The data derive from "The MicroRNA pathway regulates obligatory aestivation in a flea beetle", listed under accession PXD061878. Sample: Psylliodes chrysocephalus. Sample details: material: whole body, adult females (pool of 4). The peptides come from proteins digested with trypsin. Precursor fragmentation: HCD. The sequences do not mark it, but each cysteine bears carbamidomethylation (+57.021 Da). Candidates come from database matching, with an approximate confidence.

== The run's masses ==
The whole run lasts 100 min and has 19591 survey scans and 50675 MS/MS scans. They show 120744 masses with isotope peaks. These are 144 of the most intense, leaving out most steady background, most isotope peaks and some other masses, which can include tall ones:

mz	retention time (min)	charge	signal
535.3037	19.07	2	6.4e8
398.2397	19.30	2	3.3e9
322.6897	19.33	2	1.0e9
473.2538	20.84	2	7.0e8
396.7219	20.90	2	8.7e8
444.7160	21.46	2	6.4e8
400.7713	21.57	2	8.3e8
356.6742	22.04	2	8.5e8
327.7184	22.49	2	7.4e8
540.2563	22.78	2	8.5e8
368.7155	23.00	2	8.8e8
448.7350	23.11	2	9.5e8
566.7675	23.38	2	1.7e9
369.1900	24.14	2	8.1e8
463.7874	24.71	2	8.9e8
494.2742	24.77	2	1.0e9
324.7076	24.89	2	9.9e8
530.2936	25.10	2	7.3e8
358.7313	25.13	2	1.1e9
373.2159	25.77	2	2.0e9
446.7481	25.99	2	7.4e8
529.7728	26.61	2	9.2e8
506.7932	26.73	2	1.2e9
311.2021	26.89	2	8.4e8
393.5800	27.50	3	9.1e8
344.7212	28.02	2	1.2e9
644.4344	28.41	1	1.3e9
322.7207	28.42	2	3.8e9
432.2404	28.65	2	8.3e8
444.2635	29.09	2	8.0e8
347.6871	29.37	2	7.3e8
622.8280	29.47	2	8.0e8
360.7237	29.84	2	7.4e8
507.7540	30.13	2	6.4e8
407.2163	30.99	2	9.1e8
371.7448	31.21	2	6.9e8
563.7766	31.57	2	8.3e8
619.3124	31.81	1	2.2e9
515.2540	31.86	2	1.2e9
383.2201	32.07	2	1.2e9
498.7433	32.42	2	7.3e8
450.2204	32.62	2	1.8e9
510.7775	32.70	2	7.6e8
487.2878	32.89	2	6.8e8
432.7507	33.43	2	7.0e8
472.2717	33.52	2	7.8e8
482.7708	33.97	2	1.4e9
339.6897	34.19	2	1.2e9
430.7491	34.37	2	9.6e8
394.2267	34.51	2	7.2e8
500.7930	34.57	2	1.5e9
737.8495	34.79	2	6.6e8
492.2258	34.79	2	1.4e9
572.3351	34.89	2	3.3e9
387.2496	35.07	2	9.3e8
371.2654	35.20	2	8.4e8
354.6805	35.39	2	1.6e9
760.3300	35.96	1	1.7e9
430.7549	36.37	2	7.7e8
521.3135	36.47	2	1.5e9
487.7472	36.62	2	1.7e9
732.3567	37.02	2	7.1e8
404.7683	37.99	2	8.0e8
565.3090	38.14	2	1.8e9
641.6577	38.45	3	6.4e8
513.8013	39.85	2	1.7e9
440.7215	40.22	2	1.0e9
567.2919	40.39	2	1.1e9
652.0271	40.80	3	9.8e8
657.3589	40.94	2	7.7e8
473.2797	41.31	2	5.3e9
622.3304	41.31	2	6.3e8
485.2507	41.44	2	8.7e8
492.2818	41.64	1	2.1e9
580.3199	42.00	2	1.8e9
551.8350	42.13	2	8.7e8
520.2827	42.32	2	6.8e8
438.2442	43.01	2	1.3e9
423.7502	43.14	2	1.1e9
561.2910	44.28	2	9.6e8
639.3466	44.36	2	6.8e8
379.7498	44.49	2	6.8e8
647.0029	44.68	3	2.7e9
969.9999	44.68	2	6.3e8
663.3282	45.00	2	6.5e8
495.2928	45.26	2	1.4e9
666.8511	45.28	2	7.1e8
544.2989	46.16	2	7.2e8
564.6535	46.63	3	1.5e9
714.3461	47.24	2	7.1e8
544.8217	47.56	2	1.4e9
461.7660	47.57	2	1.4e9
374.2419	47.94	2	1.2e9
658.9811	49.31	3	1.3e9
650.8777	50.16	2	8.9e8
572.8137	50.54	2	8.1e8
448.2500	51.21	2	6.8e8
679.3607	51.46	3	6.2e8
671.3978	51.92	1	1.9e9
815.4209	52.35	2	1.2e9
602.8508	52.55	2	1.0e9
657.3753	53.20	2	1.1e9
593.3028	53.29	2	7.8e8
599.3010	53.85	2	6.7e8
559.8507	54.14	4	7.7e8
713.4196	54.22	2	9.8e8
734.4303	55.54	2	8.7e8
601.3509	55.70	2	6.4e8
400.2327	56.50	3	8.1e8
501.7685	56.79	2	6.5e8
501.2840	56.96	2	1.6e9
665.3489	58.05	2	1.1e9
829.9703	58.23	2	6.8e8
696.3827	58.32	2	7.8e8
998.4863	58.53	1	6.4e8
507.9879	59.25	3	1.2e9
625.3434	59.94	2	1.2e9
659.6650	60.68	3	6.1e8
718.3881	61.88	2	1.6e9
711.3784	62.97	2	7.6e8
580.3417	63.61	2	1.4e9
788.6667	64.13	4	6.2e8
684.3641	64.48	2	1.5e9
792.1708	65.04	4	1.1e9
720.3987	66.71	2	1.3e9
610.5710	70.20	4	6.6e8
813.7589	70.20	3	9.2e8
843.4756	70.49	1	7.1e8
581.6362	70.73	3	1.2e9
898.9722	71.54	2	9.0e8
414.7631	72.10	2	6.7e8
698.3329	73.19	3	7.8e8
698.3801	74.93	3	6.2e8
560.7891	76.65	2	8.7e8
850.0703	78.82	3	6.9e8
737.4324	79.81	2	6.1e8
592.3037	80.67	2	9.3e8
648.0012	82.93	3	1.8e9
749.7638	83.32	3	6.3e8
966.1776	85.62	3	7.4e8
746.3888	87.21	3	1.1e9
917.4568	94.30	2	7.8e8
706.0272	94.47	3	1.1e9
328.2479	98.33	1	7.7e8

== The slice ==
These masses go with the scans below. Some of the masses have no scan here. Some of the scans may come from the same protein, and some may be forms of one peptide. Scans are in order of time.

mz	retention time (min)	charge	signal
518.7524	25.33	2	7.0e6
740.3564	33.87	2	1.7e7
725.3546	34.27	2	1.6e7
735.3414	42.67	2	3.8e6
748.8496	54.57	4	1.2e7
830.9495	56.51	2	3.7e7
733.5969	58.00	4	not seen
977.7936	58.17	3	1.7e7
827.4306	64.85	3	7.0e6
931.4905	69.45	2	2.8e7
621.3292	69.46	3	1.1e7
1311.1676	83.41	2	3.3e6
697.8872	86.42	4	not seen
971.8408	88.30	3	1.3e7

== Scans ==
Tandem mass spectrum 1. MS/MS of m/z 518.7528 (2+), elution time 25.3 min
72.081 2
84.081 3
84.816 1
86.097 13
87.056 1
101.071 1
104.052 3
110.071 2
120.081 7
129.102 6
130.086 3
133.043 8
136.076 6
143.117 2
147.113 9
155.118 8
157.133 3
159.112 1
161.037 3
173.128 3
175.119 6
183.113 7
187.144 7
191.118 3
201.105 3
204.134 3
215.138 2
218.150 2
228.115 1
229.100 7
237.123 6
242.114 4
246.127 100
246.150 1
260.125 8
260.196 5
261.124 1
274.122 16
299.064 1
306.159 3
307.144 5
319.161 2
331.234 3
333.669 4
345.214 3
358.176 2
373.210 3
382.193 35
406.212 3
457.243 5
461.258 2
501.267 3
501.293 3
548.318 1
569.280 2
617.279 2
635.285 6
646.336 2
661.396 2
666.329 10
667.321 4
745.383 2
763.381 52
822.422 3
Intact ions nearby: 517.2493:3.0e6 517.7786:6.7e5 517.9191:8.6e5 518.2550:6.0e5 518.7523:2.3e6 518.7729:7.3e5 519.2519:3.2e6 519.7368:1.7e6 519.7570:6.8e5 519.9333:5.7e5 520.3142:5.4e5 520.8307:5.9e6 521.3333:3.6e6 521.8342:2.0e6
Ion assignments: 72.081: immonium V; 84.081: immonium K-NH3; 86.097: immonium L/I; 129.102: y1-H2O+; 130.086: y1-NH3+; 133.043: a1+; 136.076: immonium Y; 147.113: y1+; 246.127: a2+; 261.124: internal-PY; 274.122: b2+; 307.144: y2+; 333.669: y5++; 358.176: internal-PPY; 382.193: y6++; 406.212: y3+; 457.243: internal-PPYV; 569.280: y4+; 617.279: internal-PPYVC; 666.329: y5+; 763.381: y6+
Peptide call: CLPPYVCK
Estimated confidence: almost certain, 99%
From: ATP-citrate synthase (PSYICH_LOCUS3022, A0A9P0CK62)

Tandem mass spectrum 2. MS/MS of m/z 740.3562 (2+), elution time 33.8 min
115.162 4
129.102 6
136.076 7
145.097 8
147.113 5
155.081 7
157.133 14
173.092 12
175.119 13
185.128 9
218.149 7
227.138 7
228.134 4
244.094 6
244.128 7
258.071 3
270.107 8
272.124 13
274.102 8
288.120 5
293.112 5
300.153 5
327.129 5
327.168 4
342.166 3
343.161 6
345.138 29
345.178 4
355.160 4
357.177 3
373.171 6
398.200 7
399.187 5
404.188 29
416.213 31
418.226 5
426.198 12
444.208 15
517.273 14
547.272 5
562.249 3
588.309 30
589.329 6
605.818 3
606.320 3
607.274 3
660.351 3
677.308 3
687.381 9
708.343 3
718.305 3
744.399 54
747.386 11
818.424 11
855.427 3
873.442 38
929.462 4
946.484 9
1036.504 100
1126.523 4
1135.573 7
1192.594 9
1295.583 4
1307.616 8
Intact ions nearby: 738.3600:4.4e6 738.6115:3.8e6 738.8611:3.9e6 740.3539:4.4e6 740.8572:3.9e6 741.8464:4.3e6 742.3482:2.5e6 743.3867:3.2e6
Ion assignments: 136.076: immonium Y; 145.097: a2+; 155.081: b2-H2O+; 157.133: internal-AI-CO; 173.092: b2+; 175.119: y1+; 185.128: internal-AI; 228.134: internal-GVA; 270.107: b3-H2O+; 272.124: internal-DGV; 274.102: internal-TDG; 288.120: b3+; 293.112: internal-YE; 327.129: b4-H2O+; 343.161: internal-IGGD; 345.138: b4+; 357.177: internal-EGVA; 373.171: internal-TDGV; 404.188: y4+; 416.213: a5+; 426.198: b5-H2O+; 444.208: b5+; 517.273: y5+; 588.309: y6+; 607.274: b6+; 687.381: y7+; 718.305: b7-H2O+; 744.399: y8+; 855.427: y9-H2O+; 873.442: y9+; 1036.504: y10+; 1135.573: y11+; 1192.594: y12+; 1307.616: y13+
Peptide call: ATDGVYEGVAIGGDR
Estimated confidence: almost certain, 99%
From: ATP-citrate synthase (PSYICH_LOCUS3022, A0A9P0CK62)

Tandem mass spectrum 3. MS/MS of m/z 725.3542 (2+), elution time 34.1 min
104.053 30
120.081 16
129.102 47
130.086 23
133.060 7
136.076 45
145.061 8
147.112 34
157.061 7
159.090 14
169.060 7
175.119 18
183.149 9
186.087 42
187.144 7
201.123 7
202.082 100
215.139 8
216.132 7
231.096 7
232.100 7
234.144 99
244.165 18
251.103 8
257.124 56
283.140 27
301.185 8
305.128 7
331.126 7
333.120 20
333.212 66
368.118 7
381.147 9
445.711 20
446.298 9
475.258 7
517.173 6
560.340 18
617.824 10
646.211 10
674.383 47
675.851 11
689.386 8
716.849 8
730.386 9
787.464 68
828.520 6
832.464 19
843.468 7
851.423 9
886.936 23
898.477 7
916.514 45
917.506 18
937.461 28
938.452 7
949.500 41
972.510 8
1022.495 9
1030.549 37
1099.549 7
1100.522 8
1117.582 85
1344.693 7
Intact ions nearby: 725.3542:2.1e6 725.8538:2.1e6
Ion assignments: 104.053: immonium M; 129.102: y1-H2O+; 130.086: y1-NH3+; 145.061: b2+; 147.112: y1+; 202.082: b3+; 216.132: y2-H2O+; 234.144: y2+; 305.128: a4+; 331.126: internal-SNE; 333.120: b4+; 333.212: y3+; 446.298: y4+; 517.173: b6-NH3+; 560.340: y5+; 646.211: b7-NH3+; 674.383: y6+; 787.464: y7+; 916.514: y8+; 1030.549: y9+; 1117.582: y10+
Peptide call: SGGMSNELNNIVSK
Estimated confidence: almost certain, 99%
From: ATP-citrate synthase (PSYICH_LOCUS3022, A0A9P0CK62)

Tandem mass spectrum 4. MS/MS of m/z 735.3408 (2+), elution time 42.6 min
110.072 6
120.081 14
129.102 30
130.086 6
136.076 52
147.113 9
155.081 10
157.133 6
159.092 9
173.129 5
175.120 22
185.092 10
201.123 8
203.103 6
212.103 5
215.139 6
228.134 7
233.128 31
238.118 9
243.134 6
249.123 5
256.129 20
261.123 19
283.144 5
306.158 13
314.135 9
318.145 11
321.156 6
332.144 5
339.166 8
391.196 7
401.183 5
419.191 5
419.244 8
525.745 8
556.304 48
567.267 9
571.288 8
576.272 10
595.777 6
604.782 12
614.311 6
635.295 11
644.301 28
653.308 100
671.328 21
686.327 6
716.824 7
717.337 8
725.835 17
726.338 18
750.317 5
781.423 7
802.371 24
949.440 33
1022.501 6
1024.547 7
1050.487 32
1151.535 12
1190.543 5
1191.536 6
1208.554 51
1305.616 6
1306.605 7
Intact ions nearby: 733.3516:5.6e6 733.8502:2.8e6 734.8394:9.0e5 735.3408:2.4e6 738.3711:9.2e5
Ion assignments: 110.072: immonium H; 120.081: immonium F; 136.076: immonium Y; 155.081: internal-PG; 175.120: y1+; 185.092: internal-TT-H2O; 203.103: internal-TT; 233.128: a2+; 238.118: internal-PGT-H2O; 249.123: internal-TF; 256.129: internal-PGT; 261.123: b2+; 306.158: y2+; 318.145: b3+; 391.196: a4+; 401.183: b4-H2O+; 419.191: b4+; 419.244: y3+; 525.745: y8++; 556.304: y4+; 567.267: y9-H2O++; 576.272: y9++; 595.777: y10-H2O++; 604.782: y10++; 644.301: y11-H2O++; 653.308: y11++; 671.328: y5+; 725.835: precursor-H2O++; 726.338: precursor-H2O++ M+1; 802.371: y6+; 949.440: y7+; 1050.487: y8+; 1151.535: y9+; 1190.543: y10-H2O+; 1191.536: y10-NH3+; 1208.554: y10+; 1305.616: y11+
Peptide call: YPGTTFMDHIMR via the M+1 peak
Estimated confidence: almost certain, 99%
From: ATP-citrate synthase (PSYICH_LOCUS3022, A0A9P0CK62)

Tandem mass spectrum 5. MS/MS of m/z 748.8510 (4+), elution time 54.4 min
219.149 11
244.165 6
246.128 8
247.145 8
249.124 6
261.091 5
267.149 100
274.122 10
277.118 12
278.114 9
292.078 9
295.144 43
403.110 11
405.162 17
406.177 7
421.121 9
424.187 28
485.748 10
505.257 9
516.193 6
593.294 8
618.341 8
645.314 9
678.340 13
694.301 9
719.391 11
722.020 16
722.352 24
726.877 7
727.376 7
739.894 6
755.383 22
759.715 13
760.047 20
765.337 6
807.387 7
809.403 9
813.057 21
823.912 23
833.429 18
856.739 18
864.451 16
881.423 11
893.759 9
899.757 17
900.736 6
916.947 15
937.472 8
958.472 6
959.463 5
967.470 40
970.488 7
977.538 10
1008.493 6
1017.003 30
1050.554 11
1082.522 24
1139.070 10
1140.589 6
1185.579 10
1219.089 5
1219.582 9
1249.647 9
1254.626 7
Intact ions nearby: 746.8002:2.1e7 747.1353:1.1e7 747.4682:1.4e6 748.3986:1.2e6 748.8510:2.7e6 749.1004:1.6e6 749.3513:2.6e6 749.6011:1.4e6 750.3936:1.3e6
Ion assignments: 246.128: internal-CL-CO; 249.124: internal-FE-CO; 261.091: internal-EM; 267.149: a2+; 274.122: internal-CL; 277.118: internal-FE; 292.078: internal-MC; 295.144: b2+; 403.110: internal-EMC-H2O; 405.162: internal-MCL; 406.177: b3-H2O+; 421.121: internal-EMC; 424.187: b3+; 485.748: y8++; 505.257: y4+; 593.294: y11++; 618.341: y5+; 645.314: y19+++; 678.340: y13++; 719.391: y6+; 722.020: y21+++; 722.352: y21+++ M+1; 726.877: y14++; 727.376: y14++ M+1; 755.383: y15++; 759.715: y22+++; 760.047: y22+++ M+1; 813.057: y23+++; 823.912: y16++; 833.429: y7+; 856.739: y24+++; 881.423: y17++; 899.757: y25+++; 916.947: y18++; 958.472: y19-H2O++; 967.470: y19++; 970.488: y8+; 1008.493: y20-NH3++; 1017.003: y20++; 1082.522: y21++; 1139.070: y22++; 1185.579: y11+; 1219.089: y23++; 1219.582: y23++ M+1
Peptide call: FFEMCLMVTADHGPAVSGAHNTIVCAR via the M+1 peak
Estimated confidence: almost certain, 99%
From: ATP-citrate synthase (PSYICH_LOCUS3022, A0A9P0CK62)

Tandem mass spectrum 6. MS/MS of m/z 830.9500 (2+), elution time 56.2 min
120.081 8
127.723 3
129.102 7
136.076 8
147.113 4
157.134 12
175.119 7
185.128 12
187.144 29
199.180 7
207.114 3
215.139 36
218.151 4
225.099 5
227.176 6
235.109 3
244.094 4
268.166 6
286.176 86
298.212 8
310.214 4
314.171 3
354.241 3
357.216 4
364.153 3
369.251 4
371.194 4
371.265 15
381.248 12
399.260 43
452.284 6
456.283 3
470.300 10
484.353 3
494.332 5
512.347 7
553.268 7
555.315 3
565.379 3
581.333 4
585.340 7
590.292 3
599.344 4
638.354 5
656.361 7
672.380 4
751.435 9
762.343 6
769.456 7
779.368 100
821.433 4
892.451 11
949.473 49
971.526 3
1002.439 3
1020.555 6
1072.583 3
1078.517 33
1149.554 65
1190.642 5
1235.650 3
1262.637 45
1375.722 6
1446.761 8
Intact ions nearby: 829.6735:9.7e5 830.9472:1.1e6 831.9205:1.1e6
Ion assignments: 136.076: immonium Y; 157.134: internal-IA-CO; 175.119: y1+; 185.128: internal-IA; 187.144: a2+; 199.180: internal-II-CO; 215.139: b2+; 227.176: internal-II; 244.094: internal-EN; 268.166: b3-H2O+; 286.176: b3+; 298.212: internal-IAI; 314.171: internal-IAE; 369.251: internal-AIIA; 371.194: internal-IAEG; 371.265: a4+; 381.248: b4-H2O+; 399.260: b4+; 484.353: a5+; 494.332: b5-H2O+; 512.347: b5+; 553.268: y4+; 751.435: b8-H2O+; 762.343: y6-NH3+; 779.368: y6+; 892.451: y7+; 949.473: y8+; 1078.517: y9+; 1149.554: y10+; 1262.637: y11+; 1375.722: y12+; 1446.761: y13+
Peptide call: TIAIIAEGIPENYTR
Estimated confidence: almost certain, 99%
From: ATP-citrate synthase (PSYICH_LOCUS3022, A0A9P0CK62)

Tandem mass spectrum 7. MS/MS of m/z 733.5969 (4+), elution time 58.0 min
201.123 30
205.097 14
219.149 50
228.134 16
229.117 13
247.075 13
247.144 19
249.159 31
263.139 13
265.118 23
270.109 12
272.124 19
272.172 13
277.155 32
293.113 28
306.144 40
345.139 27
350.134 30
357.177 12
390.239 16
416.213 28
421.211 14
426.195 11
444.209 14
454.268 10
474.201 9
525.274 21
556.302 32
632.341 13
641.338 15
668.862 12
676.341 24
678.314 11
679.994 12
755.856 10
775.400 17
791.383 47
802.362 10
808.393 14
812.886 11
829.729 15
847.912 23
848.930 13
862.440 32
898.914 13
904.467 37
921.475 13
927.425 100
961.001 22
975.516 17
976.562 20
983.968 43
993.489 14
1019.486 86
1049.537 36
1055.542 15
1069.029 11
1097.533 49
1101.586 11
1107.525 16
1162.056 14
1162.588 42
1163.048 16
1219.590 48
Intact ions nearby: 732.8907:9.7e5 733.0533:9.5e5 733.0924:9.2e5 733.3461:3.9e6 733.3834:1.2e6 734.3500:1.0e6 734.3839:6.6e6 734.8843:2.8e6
Ion assignments: 228.134: internal-GVA; 270.109: b3-H2O+; 272.124: internal-DGV; 345.139: b4+; 350.134: internal-YEG; 357.177: internal-EGVA; 416.213: a5+; 426.195: b5-H2O+; 444.209: b5+; 556.302: y4+; 679.994: y18+++; 802.362: y6+; 812.886: b16++; 898.914: y15++; 927.425: y16++; 983.968: y17++; 1019.486: y18++; 1069.029: y19++; 1097.533: y20++; 1162.056: y21++
Peptide call: ATDGVYEGVAIGGDRYPGTTFMDHIMR via the M+2 peak
Estimated confidence: highly likely, 90%
From: ATP-citrate synthase (PSYICH_LOCUS3022, A0A9P0CK62)

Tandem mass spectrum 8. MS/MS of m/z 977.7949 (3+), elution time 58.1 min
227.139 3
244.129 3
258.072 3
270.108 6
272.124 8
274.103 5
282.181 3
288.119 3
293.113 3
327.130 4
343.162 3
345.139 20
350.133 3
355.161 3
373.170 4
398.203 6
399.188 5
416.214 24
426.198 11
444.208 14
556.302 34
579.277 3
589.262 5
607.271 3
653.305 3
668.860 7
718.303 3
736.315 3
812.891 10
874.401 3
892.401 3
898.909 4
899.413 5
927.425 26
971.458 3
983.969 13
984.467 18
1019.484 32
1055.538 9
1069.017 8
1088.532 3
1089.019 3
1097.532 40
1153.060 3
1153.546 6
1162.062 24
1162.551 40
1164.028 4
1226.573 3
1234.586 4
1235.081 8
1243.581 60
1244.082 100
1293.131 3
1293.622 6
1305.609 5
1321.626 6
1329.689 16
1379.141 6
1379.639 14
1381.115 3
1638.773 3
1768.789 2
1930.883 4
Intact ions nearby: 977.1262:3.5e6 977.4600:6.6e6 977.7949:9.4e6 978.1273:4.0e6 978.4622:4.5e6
Ion assignments: 270.108: b3-H2O+; 272.124: internal-DGV; 274.103: internal-TDG; 288.119: b3+; 293.113: internal-YE; 327.130: b4-H2O+; 343.162: internal-IGGD; 345.139: b4+; 350.133: internal-YEG; 373.170: internal-TDGV; 416.214: a5+; 426.198: b5-H2O+; 444.208: b5+; 556.302: y4+; 579.277: a6+; 589.262: b6-H2O+; 607.271: b6+; 653.305: y11++; 718.303: b7-H2O+; 736.315: b7+; 812.891: b16++; 874.401: b9-H2O+; 892.401: b9+; 898.909: y15++; 899.413: y15++ M+1; 927.425: y16++; 971.458: precursor-NH3+++; 983.969: y17++; 984.467: y17++ M+1; 1019.484: y18++; 1069.017: y19++; 1088.532: y20-H2O++; 1089.019: y20-NH3++; 1097.532: y20++; 1153.546: y21-NH3++; 1162.062: y21++; 1234.586: y22-H2O++; 1235.081: y22-NH3++; 1243.581: y22++; 1244.082: y22++ M+1; 1293.131: y23++; 1293.622: y23++ M+1; 1305.609: b14+; 1321.626: y24++; 1379.141: y25++; 1379.639: y25++ M+1
Peptide call: ATDGVYEGVAIGGDRYPGTTFMDHIMR via the M+2 peak
Estimated confidence: almost certain, 99%
From: ATP-citrate synthase (PSYICH_LOCUS3022, A0A9P0CK62)

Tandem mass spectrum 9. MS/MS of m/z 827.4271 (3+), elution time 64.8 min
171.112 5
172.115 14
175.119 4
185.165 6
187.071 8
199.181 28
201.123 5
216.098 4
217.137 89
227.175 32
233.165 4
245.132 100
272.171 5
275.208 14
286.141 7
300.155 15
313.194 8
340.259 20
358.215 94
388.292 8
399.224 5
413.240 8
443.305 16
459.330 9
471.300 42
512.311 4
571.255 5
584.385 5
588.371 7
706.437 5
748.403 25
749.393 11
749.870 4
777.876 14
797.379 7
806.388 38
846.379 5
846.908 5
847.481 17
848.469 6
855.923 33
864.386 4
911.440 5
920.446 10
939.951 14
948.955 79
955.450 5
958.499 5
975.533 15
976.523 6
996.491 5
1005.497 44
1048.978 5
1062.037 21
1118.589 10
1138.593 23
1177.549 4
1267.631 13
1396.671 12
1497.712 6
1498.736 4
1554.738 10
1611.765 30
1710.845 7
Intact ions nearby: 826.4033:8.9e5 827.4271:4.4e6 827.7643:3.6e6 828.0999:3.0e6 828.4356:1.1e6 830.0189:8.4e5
Ion assignments: 171.112: internal-LG; 187.071: internal-GE; 199.181: internal-II-CO; 216.098: internal-GGT; 217.137: a2+; 227.175: internal-II; 245.132: b2+; 275.208: y2+; 286.141: internal-GEV; 300.155: internal-LGE; 340.259: internal-IIL; 358.215: b3+; 388.292: y3+; 399.224: internal-LGEV; 413.240: internal-LLGE; 443.305: a4+; 459.330: y4+; 471.300: b4+; 584.385: b5+; 588.371: y5+; 748.403: y6+; 777.876: y13++; 797.379: y14-H2O++; 806.388: y14++; 855.923: y15++; 911.440: y16-H2O++; 920.446: y16++; 939.951: y17-H2O++; 948.955: y17++; 958.499: y8-NH3+; 975.533: y8+; 996.491: y18-H2O++; 1005.497: y18++; 1062.037: y19++; 1118.589: y20++; 1138.593: y9+; 1267.631: y10+; 1396.671: y11+; 1554.738: y13+; 1611.765: y14+; 1710.845: y15+
Peptide call: MIILLGEVGGTEEYQVCEALKK
Estimated confidence: almost certain, 99%
From: ATP-citrate synthase (PSYICH_LOCUS3022, A0A9P0CK62)

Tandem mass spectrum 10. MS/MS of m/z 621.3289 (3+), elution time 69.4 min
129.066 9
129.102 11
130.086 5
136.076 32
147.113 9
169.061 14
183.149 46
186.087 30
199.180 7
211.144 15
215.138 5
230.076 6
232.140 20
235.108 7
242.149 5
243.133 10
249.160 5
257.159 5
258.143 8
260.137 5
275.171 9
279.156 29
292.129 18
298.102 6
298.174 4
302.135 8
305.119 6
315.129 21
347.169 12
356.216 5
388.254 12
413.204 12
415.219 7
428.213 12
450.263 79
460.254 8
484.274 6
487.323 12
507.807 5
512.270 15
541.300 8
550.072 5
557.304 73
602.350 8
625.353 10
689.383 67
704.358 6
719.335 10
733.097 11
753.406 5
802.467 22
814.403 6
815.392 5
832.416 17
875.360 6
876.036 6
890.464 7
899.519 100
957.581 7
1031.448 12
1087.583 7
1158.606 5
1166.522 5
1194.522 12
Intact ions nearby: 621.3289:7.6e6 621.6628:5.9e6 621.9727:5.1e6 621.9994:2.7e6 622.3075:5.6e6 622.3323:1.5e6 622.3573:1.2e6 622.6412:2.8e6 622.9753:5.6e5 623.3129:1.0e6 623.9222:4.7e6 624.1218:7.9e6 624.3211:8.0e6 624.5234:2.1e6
Ion assignments: 129.066: internal-AG; 129.102: y1-H2O+; 130.086: y1-NH3+; 136.076: immonium Y; 147.113: y1+; 169.061: b2-NH3+; 183.149: internal-PI-CO; 186.087: b2+; 211.144: internal-PI; 215.138: internal-EL-CO; 235.108: internal-YA; 242.149: internal-LQ; 243.133: internal-EL; 257.159: y2-H2O+; 258.143: y2-NH3+; 275.171: y2+; 292.129: internal-YAG; 298.102: b3-NH3+; 298.174: internal-PIS; 302.135: internal-SDV; 315.129: b3+; 356.216: internal-ELI; 388.254: y3+; 413.204: internal-PISD; 415.219: internal-ISDV; 428.213: b4+; 450.263: y8++; 484.274: internal-QELI; 487.323: y4+; 512.270: internal-PISDV; 541.300: b5+; 602.350: y5+; 625.353: internal-PISDVL; 689.383: y6+; 704.358: b6+; 802.467: y7+; 814.403: b8-H2O+; 815.392: b8-NH3+; 832.416: b8+; 899.519: y8+; 1087.583: y10+
Peptide call: GQELIYAGMPISDVLQK
Estimated confidence: almost certain, 99%
From: ATP-citrate synthase (PSYICH_LOCUS3022, A0A9P0CK62)

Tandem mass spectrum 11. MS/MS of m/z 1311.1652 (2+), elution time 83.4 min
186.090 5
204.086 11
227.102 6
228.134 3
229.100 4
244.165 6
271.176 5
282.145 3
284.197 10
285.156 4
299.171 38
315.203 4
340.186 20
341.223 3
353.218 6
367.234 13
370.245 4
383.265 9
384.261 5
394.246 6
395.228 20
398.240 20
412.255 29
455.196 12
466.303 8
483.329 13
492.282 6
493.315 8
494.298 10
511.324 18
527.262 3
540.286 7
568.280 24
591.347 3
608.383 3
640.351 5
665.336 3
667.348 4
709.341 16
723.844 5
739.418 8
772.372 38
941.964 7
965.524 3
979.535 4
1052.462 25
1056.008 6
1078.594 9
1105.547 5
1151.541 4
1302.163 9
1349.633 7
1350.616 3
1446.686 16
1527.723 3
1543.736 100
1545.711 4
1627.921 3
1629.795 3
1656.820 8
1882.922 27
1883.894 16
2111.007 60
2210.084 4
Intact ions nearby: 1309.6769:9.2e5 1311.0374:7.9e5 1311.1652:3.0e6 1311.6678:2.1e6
Ion assignments: 186.090: b2+; 227.102: internal-PE; 229.100: internal-PM; 271.176: a3+; 282.145: b3-NH3+; 284.197: internal-GII; 299.171: b3+; 340.186: internal-PEL; 383.265: internal-GIIV; 384.261: a4+; 394.246: b4-H2O+; 395.228: b4-NH3+; 412.255: b4+; 455.196: internal-PMPE; 483.329: a5+; 492.282: internal-PPPTV; 493.315: b5-H2O+; 494.298: b5-NH3+; 511.324: b5+; 568.280: internal-PMPEL; 591.347: b6-NH3+; 608.383: b6+; 665.336: internal-PMPELP; 709.341: y5+; 723.844: y12++; 739.418: b7+; 772.372: y13++; 941.964: y16++; 1052.462: y8+; 1056.008: y18++; 1078.594: b10+; 1105.547: y19++; 1151.541: y9+; 1302.163: precursor-H2O++; 1349.633: y11+; 1446.686: y12+; 1543.736: y13+; 1656.820: y14+; 1882.922: y16+; 2111.007: y18+; 2210.084: y19+
Peptide call: QGIIVPMPELPPPTVPMDYNWAR
Estimated confidence: almost certain, 99%
From: ATP-citrate synthase (PSYICH_LOCUS3022, A0A9P0CK62)

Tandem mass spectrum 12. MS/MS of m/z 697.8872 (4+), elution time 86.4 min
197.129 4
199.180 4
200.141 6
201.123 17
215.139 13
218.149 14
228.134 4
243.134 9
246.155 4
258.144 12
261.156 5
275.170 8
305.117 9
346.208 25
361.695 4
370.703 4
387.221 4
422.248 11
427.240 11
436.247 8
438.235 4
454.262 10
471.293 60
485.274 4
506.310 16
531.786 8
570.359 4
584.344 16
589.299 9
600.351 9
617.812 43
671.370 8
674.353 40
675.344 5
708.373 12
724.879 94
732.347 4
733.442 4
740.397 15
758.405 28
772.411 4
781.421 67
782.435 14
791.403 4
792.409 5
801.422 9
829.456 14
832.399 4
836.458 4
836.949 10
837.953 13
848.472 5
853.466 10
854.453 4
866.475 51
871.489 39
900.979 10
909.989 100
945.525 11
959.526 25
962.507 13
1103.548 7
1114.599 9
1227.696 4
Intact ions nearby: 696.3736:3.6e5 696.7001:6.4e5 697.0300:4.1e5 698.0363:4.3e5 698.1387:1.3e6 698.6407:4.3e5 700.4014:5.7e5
Ion assignments: 197.129: internal-LT-H2O; 200.141: y2-H2O+; 201.123: y2-NH3+; 215.139: internal-LT; 218.149: y2+; 258.144: internal-SGL; 346.208: y4+; 370.703: b8-H2O++; 387.221: internal-LVSS; 427.240: b9-H2O++; 436.247: b9++; 485.274: b5+; 531.786: y11++; 584.344: b6+; 589.299: y12++; 617.812: y13++; 671.370: b7+; 674.353: y14++; 724.879: y15++; 740.397: b8-H2O+; 758.405: b8+; 772.411: y16-H2O++; 781.421: y16++; 829.456: y17-NH3++; 837.953: y17++; 853.466: b9-H2O+; 854.453: b9-NH3+; 866.475: y18++; 871.489: b9+; 900.979: y19-H2O++; 909.989: y19++; 959.526: y20++; 1114.599: b12+; 1227.696: b13+
Peptide call: AGKDLVSSLVSGLLTIGDRFGGALDGAAK
Estimated confidence: almost certain, 99%
From: ATP-citrate synthase (PSYICH_LOCUS3022, A0A9P0CK62)

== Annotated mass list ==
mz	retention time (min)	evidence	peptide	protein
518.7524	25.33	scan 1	CLPPYVCK	ATP-citrate synthase (A0A9P0CK62)
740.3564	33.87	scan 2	ATDGVYEGVAIGGDR	ATP-citrate synthase (A0A9P0CK62)
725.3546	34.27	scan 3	SGGMSNELNNIVSK	ATP-citrate synthase (A0A9P0CK62)
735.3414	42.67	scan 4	YPGTTFMDHIMR via the M+1 peak	ATP-citrate synthase (A0A9P0CK62)
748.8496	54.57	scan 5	FFEMCLMVTADHGPAVSGAHNTIVCAR via the M+1 peak	ATP-citrate synthase (A0A9P0CK62)
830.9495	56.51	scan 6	TIAIIAEGIPENYTR	ATP-citrate synthase (A0A9P0CK62)
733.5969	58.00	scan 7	ATDGVYEGVAIGGDRYPGTTFMDHIMR via the M+2 peak	ATP-citrate synthase (A0A9P0CK62)
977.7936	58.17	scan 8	ATDGVYEGVAIGGDRYPGTTFMDHIMR via the M+2 peak	ATP-citrate synthase (A0A9P0CK62)
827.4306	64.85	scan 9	MIILLGEVGGTEEYQVCEALKK	ATP-citrate synthase (A0A9P0CK62)
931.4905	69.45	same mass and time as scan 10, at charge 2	GQELIYAGMPISDVLQK	ATP-citrate synthase (A0A9P0CK62)
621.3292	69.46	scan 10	GQELIYAGMPISDVLQK	ATP-citrate synthase (A0A9P0CK62)
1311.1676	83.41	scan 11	QGIIVPMPELPPPTVPMDYNWAR	ATP-citrate synthase (A0A9P0CK62)
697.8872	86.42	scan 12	AGKDLVSSLVSGLLTIGDRFGGALDGAAK	ATP-citrate synthase (A0A9P0CK62)
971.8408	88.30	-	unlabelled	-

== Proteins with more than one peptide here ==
- Scans 1, 2, 3, 4, 5, 6, 7, 8, 9, 10, 11 and 12: 11 peptides of ATP-citrate synthase (PSYICH_LOCUS3022, A0A9P0CK62). These scans cover residues 591-605, 661-701, 710-731, 805-827, 847-863 and 879-942 of its 1101 residues.